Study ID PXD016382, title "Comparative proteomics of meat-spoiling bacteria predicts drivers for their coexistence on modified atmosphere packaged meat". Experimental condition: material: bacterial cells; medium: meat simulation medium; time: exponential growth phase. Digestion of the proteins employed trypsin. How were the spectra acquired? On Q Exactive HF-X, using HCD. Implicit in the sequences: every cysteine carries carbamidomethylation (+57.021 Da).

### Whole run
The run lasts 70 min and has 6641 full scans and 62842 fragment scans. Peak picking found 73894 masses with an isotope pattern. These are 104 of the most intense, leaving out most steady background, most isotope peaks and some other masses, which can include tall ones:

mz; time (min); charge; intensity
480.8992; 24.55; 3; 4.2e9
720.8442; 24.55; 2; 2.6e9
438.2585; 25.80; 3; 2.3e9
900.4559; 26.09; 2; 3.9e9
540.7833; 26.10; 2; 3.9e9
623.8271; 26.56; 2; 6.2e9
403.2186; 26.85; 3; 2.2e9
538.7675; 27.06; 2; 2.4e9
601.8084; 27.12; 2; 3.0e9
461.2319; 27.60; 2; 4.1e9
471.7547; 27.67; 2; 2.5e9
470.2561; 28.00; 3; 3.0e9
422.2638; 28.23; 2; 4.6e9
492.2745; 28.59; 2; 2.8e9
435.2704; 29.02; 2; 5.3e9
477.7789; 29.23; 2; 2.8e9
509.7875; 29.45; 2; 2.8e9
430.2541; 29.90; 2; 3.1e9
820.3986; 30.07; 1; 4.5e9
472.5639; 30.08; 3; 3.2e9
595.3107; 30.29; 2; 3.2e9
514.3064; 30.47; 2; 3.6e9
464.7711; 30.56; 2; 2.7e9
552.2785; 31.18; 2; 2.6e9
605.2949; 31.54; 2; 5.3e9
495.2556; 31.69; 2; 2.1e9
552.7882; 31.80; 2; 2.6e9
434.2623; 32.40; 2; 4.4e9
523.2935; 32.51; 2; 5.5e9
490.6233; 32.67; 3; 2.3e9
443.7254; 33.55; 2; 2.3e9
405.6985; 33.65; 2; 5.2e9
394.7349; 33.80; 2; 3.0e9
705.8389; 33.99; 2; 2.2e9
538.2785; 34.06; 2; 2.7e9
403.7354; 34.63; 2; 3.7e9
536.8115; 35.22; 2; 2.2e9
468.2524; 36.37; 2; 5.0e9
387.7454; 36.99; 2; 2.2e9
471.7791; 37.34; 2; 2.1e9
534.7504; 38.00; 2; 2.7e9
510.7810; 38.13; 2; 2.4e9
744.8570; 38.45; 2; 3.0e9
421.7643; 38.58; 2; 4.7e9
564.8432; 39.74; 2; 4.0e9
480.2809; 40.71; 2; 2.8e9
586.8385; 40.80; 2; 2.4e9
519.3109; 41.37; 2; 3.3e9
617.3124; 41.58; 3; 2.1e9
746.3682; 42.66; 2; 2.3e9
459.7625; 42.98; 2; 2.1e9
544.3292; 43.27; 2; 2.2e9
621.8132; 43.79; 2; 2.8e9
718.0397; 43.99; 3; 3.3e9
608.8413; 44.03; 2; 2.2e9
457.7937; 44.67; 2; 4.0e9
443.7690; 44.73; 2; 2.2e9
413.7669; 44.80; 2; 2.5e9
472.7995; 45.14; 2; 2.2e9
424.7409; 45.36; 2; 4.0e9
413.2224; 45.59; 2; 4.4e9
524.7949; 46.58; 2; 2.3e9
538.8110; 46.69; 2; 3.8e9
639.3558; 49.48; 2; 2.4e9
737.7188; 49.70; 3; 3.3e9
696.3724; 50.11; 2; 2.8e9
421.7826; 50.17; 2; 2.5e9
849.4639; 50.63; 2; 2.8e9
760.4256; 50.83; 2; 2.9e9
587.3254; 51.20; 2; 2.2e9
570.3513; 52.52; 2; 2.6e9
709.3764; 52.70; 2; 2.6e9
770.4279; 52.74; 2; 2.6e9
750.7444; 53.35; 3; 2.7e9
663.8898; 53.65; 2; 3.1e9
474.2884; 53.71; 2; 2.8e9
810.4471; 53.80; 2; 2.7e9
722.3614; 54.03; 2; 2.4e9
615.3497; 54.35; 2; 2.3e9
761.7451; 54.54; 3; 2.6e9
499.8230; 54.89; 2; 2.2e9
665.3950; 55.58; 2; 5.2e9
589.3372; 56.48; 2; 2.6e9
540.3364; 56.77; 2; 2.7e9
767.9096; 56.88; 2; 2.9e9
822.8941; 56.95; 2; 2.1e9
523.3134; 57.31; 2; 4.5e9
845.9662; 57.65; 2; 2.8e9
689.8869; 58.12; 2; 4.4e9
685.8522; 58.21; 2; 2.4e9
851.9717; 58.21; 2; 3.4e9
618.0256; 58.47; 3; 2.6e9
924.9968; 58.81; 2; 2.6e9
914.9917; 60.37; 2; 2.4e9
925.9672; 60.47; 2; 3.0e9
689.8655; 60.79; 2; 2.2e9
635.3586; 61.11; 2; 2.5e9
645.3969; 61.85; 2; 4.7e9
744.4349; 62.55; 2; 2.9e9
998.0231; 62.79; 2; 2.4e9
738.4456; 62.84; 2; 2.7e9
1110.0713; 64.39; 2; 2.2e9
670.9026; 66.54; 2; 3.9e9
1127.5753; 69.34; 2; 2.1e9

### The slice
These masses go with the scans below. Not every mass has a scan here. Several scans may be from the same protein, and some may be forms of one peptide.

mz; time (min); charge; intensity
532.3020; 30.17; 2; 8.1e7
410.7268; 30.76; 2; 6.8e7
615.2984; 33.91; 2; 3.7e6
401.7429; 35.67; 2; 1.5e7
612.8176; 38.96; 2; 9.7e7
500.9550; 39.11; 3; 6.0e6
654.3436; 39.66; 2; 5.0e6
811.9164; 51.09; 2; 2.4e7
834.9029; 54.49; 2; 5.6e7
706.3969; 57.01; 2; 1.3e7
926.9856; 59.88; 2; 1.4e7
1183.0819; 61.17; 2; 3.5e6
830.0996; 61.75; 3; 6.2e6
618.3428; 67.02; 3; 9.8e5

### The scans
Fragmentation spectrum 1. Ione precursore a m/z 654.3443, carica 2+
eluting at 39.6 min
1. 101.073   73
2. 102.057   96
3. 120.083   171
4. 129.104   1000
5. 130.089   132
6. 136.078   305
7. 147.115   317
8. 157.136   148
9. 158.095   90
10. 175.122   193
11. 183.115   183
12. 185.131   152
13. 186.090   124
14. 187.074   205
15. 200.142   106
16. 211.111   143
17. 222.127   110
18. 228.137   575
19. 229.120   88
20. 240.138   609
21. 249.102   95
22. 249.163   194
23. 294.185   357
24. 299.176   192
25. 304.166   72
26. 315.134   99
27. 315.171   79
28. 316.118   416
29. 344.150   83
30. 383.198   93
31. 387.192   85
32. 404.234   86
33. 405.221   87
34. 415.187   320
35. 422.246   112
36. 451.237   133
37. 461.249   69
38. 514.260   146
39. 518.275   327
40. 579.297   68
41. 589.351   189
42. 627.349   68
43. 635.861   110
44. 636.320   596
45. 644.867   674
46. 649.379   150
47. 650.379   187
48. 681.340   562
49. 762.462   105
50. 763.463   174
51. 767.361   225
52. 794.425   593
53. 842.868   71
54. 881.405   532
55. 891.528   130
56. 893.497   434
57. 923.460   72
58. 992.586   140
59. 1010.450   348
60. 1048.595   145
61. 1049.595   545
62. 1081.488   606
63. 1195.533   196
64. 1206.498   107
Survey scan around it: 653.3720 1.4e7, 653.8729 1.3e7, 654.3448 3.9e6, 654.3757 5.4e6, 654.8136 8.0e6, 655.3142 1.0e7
ID: ADEVVIYGGTAGR - 99%
From: Thiamine diphosphokinase (RAK27_17190, A0AAW9K982)
Fragment assignments: y8 794.425; y7 681.340; y9 893.497; b3 316.118; y6 518.275; b4 415.187; Imm-Y 136.078; b2 187.074; y1 175.122; b5 514.260; Imm-E 102.057; y1-NH3 158.095; y4 404.234; a4 387.192; internal-DEV 344.150; y5 461.249; b6 627.349
Further peaks fit a co-eluting peptide: EKGTQINIQFK/2 at m/z 653.37, with y1 147.115; y2 294.185; b3 315.171; y3 422.246; y5 649.379; y6 762.462; y9 1048.595

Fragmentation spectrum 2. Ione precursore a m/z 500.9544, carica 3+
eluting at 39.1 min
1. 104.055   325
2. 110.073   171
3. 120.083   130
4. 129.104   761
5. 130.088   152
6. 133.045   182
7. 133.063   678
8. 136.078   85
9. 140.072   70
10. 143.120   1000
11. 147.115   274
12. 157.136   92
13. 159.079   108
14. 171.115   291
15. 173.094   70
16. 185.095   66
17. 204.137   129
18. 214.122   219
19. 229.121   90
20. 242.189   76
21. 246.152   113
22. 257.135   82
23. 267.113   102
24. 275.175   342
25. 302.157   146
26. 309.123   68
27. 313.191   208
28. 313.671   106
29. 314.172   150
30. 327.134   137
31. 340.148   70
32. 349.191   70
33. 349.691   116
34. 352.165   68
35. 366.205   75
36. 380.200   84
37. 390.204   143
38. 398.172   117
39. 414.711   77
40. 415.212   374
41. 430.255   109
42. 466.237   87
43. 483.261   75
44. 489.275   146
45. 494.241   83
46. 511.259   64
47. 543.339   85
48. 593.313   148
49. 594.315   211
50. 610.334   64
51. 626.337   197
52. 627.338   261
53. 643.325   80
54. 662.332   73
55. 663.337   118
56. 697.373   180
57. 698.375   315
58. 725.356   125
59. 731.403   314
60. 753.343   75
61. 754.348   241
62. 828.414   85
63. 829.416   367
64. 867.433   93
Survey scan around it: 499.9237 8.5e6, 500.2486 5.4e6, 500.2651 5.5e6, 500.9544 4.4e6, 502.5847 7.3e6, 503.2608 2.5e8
ID: ETNALLKPESIASK - 90%
From: DUF308 domain-containing protein (RAK27_07645, A0AAW9K587)
Fragment assignments: y1-H2O 129.104; y7 731.403; y1 147.115; y1-NH3 130.088; b3-H2O 327.134; b4-H2O 398.172; y8 2+ 430.255; y10 2+ 543.339; y7 2+ 366.205; b5-H2O 511.259

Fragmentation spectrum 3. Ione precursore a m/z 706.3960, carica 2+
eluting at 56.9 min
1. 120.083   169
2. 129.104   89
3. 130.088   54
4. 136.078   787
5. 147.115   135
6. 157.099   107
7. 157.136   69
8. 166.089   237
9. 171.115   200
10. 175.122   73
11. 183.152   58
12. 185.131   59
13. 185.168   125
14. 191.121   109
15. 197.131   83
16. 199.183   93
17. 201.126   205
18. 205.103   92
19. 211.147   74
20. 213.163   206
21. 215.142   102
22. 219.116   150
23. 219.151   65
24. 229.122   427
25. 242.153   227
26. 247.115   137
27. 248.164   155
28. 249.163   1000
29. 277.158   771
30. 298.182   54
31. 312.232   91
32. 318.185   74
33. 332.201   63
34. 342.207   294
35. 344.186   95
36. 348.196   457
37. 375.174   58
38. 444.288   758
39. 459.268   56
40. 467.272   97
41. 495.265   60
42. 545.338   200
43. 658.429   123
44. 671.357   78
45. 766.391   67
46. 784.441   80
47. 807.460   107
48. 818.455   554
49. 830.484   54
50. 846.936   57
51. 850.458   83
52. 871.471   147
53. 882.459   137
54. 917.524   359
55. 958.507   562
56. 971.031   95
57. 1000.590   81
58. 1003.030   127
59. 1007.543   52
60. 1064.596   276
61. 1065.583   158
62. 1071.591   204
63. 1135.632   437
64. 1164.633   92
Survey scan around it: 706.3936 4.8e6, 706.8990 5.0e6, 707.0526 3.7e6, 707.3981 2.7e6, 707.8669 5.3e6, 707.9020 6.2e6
ID: YLAFVCLTPVTK - 99%
From: Thiamine diphosphokinase (RAK27_17190, A0AAW9K982)
Fragment assignments: a2 249.163; Imm-Y 136.078; b2 277.158; y4 444.288; y7 818.455; b3 348.196; y10 1135.632; y8 917.524; y9 1064.596; internal-VT 201.126; y5 545.338; Imm-F 120.083; y2 248.164; internal-AF 219.116; y1 147.115; internal-AF-CO 191.121; internal-LT 215.142; a4 467.272; b10 1164.633; y1-H2O 129.104; internal-PV 197.131; internal-AFV 318.185; internal-LA-CO 157.136; internal-LAF 332.201; b4 495.265; internal-LA 185.131; internal-CLT 375.174; y8 2+ 459.268; y1-NH3 130.088; internal-TPV 298.182

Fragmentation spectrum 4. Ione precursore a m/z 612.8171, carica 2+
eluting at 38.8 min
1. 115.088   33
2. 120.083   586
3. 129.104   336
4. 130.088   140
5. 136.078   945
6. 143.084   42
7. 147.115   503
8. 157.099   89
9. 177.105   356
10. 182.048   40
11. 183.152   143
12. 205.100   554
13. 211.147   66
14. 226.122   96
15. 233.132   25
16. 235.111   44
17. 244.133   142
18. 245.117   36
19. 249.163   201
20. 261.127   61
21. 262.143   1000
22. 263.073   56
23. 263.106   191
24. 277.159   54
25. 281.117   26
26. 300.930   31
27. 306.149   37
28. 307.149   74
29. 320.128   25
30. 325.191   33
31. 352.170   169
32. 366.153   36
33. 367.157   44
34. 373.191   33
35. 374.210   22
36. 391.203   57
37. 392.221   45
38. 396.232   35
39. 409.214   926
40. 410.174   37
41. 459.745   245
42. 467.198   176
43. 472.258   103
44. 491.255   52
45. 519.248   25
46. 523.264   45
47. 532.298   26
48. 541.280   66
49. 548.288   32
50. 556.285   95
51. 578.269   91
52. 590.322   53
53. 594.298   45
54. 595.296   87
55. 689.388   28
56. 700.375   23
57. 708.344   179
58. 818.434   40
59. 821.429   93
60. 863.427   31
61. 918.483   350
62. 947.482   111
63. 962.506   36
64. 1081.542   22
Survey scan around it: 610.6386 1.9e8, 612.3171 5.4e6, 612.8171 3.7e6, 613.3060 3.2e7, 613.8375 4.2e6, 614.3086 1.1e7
ID: AAYPINAMGTSK with an M+1 precursor - 99%
From: UDP-glucose 4-epimerase (RAK27_08190, A0AAW9JPQ5)
Fragment assignments: Imm-Y 136.078; y1 147.115; y9 918.483; y1-H2O 129.104; y9 2+ 459.745; y7 708.344; y1-NH3 130.088; y8 821.429; y6 isotope 595.296; y10 2+ 541.280; y6 594.298; y5 523.264; y4 392.221; b2 143.084; b3 306.149; internal-PINA 396.232; internal-PIN 325.191; a2 115.088; y10 1081.542; y4-H2O 374.210

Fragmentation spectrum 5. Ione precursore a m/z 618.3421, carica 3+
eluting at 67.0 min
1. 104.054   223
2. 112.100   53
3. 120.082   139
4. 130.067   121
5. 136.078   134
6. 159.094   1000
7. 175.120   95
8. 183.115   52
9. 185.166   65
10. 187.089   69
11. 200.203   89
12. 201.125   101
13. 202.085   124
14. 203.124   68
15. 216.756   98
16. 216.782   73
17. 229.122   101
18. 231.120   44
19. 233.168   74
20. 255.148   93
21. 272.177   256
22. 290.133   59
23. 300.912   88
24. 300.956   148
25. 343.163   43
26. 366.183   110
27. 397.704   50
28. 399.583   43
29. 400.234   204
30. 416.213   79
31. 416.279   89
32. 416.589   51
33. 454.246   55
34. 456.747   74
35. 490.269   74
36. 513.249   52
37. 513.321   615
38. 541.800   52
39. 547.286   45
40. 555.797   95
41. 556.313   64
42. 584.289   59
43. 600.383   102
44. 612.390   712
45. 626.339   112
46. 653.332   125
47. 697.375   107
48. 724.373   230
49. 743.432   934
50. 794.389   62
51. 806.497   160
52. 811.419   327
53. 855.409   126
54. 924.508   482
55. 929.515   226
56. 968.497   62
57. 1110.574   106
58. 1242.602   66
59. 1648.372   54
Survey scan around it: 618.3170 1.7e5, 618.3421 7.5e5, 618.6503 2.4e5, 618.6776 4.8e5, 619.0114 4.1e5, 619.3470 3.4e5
ID: LDHFLANLWMVLQPR - 99%
From: Thiamine diphosphokinase (RAK27_17190, A0AAW9K982)
Fragment assignments: Imm-W 159.094; y6 743.432; y5 612.390; y4 513.321; b8 924.508; b7 811.419; y2 272.177; y7 929.515; Imm-M 104.054; y3 400.234; Imm-F 120.082; b5 626.339; b3 366.183; b6 697.375; b9 1110.574; b2 229.122; a2 201.125; b9 2+ 555.797; y1 175.120; y2-NH3 255.148; y7-NH3 2+ 456.747; internal-MV-CO 203.124; b7-NH3 794.389; b8-NH3 2+ 454.246; b4 513.249; b7-NH3 2+ 397.704; b9-NH3 2+ 547.286; internal-MV 231.120

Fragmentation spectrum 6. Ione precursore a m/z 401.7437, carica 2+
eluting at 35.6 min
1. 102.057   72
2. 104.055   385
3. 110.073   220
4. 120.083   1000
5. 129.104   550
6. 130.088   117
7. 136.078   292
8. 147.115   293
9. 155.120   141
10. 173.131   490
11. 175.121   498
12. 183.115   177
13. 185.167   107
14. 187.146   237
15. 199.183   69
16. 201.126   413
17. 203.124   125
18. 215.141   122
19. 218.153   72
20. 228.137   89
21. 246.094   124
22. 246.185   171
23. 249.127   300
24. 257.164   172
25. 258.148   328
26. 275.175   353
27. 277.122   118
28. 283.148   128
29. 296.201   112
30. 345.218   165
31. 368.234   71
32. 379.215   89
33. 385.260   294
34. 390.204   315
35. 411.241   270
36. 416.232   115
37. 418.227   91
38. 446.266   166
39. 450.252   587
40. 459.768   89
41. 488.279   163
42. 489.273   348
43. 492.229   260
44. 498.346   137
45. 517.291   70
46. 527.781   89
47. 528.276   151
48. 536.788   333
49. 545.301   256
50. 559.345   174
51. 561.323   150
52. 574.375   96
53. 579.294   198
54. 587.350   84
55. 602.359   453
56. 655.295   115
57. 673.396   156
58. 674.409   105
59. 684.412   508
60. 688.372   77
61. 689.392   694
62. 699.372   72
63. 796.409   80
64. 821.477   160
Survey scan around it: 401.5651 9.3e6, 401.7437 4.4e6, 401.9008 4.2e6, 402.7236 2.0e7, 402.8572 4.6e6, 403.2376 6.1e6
ID: LSLVDQK - 98%
From: Thiamine diphosphokinase (RAK27_17190, A0AAW9K982)
Fragment assignments: y6 689.392; y1-H2O 129.104; a2 173.131; y5 602.359; b2 201.126; y2 275.175; y4 489.273; y2-NH3 258.148; y3 390.204; y1 147.115; b2-H2O 183.115; y2-H2O 257.164; y1-NH3 130.088; b3-H2O 296.201
Further peaks fit a co-eluting peptide: INGPHGEIPIR/3 at m/z 401.56, with y1 175.121; b2 228.137; y3 385.260; y4 498.346; y6 684.412; y7 821.477

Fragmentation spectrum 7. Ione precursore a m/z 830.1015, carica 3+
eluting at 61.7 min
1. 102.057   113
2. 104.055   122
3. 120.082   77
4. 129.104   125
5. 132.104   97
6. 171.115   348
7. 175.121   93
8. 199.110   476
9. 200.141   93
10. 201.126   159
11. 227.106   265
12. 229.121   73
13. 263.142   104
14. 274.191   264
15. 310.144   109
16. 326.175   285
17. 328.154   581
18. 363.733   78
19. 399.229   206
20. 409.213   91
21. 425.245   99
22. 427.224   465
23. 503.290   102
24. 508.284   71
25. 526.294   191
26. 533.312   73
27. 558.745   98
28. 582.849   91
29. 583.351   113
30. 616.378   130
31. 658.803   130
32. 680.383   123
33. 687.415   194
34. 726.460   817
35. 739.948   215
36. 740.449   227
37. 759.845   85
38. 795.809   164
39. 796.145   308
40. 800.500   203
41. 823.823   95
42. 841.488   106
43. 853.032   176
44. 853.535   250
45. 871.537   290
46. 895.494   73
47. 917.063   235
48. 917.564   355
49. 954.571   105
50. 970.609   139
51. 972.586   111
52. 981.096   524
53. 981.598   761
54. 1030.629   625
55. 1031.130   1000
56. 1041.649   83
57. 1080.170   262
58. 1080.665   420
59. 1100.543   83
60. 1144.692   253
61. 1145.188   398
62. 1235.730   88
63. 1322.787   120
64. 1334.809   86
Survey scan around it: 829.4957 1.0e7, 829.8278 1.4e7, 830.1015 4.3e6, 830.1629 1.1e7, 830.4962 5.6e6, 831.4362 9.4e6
ID: ISPAEKDETDTEMAVALALNELK - 90%
From: Thiamine diphosphokinase (RAK27_17190, A0AAW9K982)
Fragment assignments: y8 871.537; y8-H2O 853.535; y7 800.500; y6 687.415; b2 201.126; y9 970.609; y5 616.378; b12 2+ 658.803; y1-H2O 129.104; Imm-M 104.055; Imm-E 102.057; y4 503.290; b14 2+ 759.845; y10 1041.649

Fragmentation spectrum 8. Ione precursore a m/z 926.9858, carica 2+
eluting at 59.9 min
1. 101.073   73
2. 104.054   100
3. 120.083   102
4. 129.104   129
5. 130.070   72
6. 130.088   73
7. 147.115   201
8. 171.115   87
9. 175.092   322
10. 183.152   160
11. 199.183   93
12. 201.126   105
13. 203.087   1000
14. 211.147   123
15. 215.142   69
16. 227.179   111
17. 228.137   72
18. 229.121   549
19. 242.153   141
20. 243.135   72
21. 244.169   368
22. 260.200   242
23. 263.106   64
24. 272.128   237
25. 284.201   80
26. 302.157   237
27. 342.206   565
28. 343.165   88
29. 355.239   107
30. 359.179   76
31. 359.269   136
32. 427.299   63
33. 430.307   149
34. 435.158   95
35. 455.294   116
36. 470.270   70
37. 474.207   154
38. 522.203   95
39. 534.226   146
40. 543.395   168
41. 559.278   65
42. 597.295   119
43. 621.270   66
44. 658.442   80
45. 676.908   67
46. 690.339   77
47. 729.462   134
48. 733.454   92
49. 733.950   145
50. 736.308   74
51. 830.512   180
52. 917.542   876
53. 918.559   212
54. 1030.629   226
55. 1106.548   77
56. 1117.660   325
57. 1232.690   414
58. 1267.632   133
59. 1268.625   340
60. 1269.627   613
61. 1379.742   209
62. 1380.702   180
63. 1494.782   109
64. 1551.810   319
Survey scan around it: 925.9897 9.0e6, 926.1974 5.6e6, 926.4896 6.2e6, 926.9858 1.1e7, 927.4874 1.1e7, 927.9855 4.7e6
ID: MAVGDFDSISTADLAVLK - 99%
From: Thiamine diphosphokinase (RAK27_17190, A0AAW9K982)
Fragment assignments: b2 203.087; y9 917.542; internal-DL 229.121; y12 1232.690; y11 1117.660; a2 175.092; y15 1551.810; y2 260.200; internal-VGD 272.128; b3 302.157; y10 1030.629; y1 147.115; y8 830.512; y5 543.395; b5 474.207; y4 430.307; y3 359.269; y7 729.462; y1-H2O 129.104; y14 1494.782; internal-SI 201.126; Imm-F 120.083; Imm-M 104.054; internal-GDFD 435.158; internal-AVGD 343.165; internal-AV 171.115; internal-LAV 284.201; b4 359.179; b7 736.308; y1-NH3 130.088; internal-AVG 228.137; internal-DF 263.106

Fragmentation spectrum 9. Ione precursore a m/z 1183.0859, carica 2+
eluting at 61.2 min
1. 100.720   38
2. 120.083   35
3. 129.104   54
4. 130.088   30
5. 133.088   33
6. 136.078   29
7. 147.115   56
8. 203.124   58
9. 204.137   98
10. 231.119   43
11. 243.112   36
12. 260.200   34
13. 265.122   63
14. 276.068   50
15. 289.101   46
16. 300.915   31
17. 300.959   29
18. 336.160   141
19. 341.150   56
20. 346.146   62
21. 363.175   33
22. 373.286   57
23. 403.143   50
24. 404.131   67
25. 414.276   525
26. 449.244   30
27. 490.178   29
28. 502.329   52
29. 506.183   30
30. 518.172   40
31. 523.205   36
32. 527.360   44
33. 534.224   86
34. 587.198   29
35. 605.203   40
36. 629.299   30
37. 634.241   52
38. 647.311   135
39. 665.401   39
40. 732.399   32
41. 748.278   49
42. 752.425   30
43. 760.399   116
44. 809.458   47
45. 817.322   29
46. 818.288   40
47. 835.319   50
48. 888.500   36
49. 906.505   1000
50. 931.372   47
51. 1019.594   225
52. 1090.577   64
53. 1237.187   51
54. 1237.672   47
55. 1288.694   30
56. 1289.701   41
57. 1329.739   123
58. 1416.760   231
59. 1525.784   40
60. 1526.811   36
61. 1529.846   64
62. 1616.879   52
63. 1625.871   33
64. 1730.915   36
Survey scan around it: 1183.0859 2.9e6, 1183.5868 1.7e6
ID: MVDCQNSLSFYLPGSYELIK with an M+1 precursor - 99%
From: Thiamine diphosphokinase (RAK27_17190, A0AAW9K982)
Fragment assignments: y8 906.505; y12 1416.760; y9 1019.594; internal-PGSYEL 647.311; y11 1329.739; internal-PGSYE 534.224; internal-DCQ 404.131; y13 1529.846; b3 346.146; a2 203.124; y3 373.286; y1 147.115; y1-H2O 129.104; y4 502.329; b5 634.241; y14 1616.879; b7 835.319; internal-DC 276.068; internal-CQN 403.143; b6 748.278; y7 809.458; b8-NH3 931.372; internal-CQ 289.101; b2 231.119; b7-NH3 818.288; internal-DCQN 518.172; y5 665.401; y8-H2O 888.500; y15 1730.915; internal-QN 243.112; Imm-F 120.083; y2 260.200; y6 752.425; b4 506.183; y1-NH3 130.088; Imm-Y 136.078; internal-CQNS 490.178

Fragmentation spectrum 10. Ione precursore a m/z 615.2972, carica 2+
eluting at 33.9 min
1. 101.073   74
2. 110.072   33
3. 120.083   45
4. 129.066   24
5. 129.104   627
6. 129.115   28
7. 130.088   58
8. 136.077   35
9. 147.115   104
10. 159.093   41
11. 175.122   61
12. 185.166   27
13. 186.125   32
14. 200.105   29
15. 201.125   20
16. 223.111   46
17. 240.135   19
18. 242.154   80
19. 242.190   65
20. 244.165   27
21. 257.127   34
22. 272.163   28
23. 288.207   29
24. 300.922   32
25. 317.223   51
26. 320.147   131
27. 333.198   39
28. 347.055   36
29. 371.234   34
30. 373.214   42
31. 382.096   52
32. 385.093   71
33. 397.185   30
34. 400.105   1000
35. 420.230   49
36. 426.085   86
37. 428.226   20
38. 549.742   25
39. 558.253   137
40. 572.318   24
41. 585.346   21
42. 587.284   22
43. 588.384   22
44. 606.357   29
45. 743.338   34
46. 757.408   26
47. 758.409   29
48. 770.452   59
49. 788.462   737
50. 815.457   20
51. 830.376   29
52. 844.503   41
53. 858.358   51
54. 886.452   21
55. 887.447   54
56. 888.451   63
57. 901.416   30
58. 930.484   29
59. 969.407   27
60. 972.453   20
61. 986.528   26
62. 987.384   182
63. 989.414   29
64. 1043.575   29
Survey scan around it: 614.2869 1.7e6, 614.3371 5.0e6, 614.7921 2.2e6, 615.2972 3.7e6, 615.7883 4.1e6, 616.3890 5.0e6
ID: LKEDCYSWK with an M+1 precursor - 90%
From: DUF308 domain-containing protein (RAK27_07645, A0AAW9K587)
Fragment assignments: y1-H2O 129.104; y8 2+ 558.253; y1 147.115; b2 242.190; y1-NH3 130.088; y6 858.358; y3 420.230; Imm-W 159.093; y2 333.198; Imm-Y 136.077; b3 371.234; y8-NH3 2+ 549.742

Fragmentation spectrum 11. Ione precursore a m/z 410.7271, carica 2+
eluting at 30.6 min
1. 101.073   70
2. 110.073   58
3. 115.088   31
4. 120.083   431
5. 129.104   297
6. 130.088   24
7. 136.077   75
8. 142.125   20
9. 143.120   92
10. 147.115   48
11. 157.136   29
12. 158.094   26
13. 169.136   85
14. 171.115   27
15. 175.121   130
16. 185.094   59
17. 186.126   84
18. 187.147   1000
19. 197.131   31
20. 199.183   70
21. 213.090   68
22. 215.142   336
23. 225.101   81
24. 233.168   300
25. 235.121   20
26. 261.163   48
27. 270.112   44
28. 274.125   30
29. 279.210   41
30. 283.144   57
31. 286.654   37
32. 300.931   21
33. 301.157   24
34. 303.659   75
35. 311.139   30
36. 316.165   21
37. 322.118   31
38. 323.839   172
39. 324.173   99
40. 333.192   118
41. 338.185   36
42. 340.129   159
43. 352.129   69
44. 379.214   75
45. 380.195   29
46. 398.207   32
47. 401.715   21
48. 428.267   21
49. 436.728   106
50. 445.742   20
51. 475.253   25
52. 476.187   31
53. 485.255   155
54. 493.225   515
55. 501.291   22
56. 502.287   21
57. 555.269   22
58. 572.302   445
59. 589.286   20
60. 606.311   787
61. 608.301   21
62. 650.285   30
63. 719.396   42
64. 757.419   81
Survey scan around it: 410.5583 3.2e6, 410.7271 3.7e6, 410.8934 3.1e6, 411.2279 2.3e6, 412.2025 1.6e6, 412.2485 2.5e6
ID: TLICGTR - 99%
From: UDP-glucose 4-epimerase (RAK27_08190, A0AAW9JPQ5)
Fragment assignments: a2 187.147; y5 606.311; y4 493.225; b2 215.142; y1 175.121; y3 333.192; y5 2+ 303.659; y6 719.396; b2-H2O 197.131; internal-IC 274.125; y1-NH3 158.094; y3-NH3 316.165; y5-NH3 589.286

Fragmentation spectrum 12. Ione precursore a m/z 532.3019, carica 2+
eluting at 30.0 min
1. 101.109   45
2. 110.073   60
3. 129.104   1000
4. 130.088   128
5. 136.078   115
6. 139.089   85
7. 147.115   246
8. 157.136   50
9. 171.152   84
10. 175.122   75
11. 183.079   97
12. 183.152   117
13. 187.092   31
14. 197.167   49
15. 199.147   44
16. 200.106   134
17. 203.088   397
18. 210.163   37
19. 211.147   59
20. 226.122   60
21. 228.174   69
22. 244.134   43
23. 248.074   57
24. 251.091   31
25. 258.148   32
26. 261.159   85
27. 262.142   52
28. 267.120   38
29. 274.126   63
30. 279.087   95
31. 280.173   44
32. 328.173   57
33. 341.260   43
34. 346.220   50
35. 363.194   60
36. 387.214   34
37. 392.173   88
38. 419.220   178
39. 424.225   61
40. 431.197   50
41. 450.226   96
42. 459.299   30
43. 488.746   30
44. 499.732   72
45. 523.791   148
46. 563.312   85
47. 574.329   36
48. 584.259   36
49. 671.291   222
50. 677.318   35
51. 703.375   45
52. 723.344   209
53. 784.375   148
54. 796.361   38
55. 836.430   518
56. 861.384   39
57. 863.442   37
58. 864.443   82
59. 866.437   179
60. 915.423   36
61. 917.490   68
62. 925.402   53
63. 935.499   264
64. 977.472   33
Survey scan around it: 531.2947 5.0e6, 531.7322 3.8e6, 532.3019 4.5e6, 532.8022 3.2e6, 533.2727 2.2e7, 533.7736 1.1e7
ID: KVICLSTDK - 99%
From: UDP-glucose 4-epimerase (RAK27_08190, A0AAW9JPQ5)
Fragment assignments: y1-H2O 129.104; y7 836.430; y8 935.499; y1 147.115; y6 723.344; parent-NH3 2+ 523.791; y1-NH3 130.088; y4 450.226; y5 563.312; b2 228.174; b8 917.490; y3 363.194; b2-NH3 211.147; y2 262.142; a1 101.109; y2-H2O 244.134; b3 341.260; b2-H2O 210.163; internal-ICL 387.214
Further peaks fit a co-eluting peptide: AQYEDIAQK/2 at m/z 533.27, with b2 200.106; y4 459.299; y5 574.329; y6 703.375; y7 866.437

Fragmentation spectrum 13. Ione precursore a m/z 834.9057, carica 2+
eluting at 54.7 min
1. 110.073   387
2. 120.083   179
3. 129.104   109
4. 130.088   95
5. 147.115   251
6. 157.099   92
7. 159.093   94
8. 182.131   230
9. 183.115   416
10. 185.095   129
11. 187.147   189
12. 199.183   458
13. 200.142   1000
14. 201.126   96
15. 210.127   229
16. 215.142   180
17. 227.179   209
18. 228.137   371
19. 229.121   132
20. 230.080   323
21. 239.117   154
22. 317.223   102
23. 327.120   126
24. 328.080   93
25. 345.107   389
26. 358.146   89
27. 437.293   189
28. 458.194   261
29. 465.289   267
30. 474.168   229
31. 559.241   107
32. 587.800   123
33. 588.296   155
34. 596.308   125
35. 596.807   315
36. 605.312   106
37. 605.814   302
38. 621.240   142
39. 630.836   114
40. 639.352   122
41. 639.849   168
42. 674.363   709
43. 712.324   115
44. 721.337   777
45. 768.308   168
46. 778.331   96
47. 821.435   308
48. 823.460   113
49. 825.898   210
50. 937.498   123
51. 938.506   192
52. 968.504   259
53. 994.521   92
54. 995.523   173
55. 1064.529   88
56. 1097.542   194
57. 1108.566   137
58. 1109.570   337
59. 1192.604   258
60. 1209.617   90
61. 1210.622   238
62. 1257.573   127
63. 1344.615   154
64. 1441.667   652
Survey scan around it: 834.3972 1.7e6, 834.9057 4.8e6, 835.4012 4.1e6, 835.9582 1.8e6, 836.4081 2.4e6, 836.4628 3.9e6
ID: QVPSCEFFPMEAVK - 99%
From: UDP-glucose 4-epimerase (RAK27_08190, A0AAW9JPQ5)
Fragment assignments: a2 200.142; y12 2+ 721.337; y6 674.363; y12 1441.667; b2 228.137; y7 821.435; y8 968.504; y1 147.115; internal-PSCE 474.168; b2-H2O 210.127; parent-H2O 2+ 825.898; y9 1097.542; Imm-F 120.083; internal-PSCEFF 768.308; y11 1344.615; internal-PSCEF 621.240; y10 1257.573; y1-H2O 129.104; y3 317.223; y1-NH3 130.088; internal-PME 358.146

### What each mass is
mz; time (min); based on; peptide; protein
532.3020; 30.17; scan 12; KVICLSTDK; UDP-glucose 4-epimerase (A0AAW9JPQ5)
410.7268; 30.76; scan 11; TLICGTR; UDP-glucose 4-epimerase (A0AAW9JPQ5)
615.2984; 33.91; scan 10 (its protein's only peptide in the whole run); LKEDCYSWK with an M+1 precursor; DUF308 domain-containing protein (A0AAW9K587) (rests on one peptide)
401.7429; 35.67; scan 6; LSLVDQK; Thiamine diphosphokinase (A0AAW9K982)
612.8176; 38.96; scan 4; AAYPINAMGTSK with an M+1 precursor; UDP-glucose 4-epimerase (A0AAW9JPQ5)
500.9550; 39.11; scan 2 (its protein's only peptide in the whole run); ETNALLKPESIASK; DUF308 domain-containing protein (A0AAW9K587) (rests on one peptide)
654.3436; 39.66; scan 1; ADEVVIYGGTAGR; Thiamine diphosphokinase (A0AAW9K982)
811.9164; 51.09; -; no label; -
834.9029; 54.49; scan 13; QVPSCEFFPMEAVK; UDP-glucose 4-epimerase (A0AAW9JPQ5)
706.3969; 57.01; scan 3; YLAFVCLTPVTK; Thiamine diphosphokinase (A0AAW9K982)
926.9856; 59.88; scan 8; MAVGDFDSISTADLAVLK; Thiamine diphosphokinase (A0AAW9K982)
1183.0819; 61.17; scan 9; MVDCQNSLSFYLPGSYELIK with an M+1 precursor; Thiamine diphosphokinase (A0AAW9K982)
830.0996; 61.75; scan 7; ISPAEKDETDTEMAVALALNELK; Thiamine diphosphokinase (A0AAW9K982)
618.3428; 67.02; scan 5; LDHFLANLWMVLQPR; Thiamine diphosphokinase (A0AAW9K982)

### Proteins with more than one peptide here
- Scans 1, 3, 5, 6, 7, 8 and 9: 7 peptides of Thiamine diphosphokinase (RAK27_17190, A0AAW9K982). These scans cover residues 48-65, 73-123, 133-152 and 158-176 of its 216 residues.
- Scans 2 and 10: 2 peptides of DUF308 domain-containing protein (RAK27_07645, A0AAW9K587). These scans cover residues 202-215 and 321-329 of its 430 residues.
- Scans 4, 11, 12 and 13: 4 peptides of UDP-glucose 4-epimerase (RAK27_08190, A0AAW9JPQ5). These scans cover residues 85-98, 118-138 and 157-163 of its 339 residues.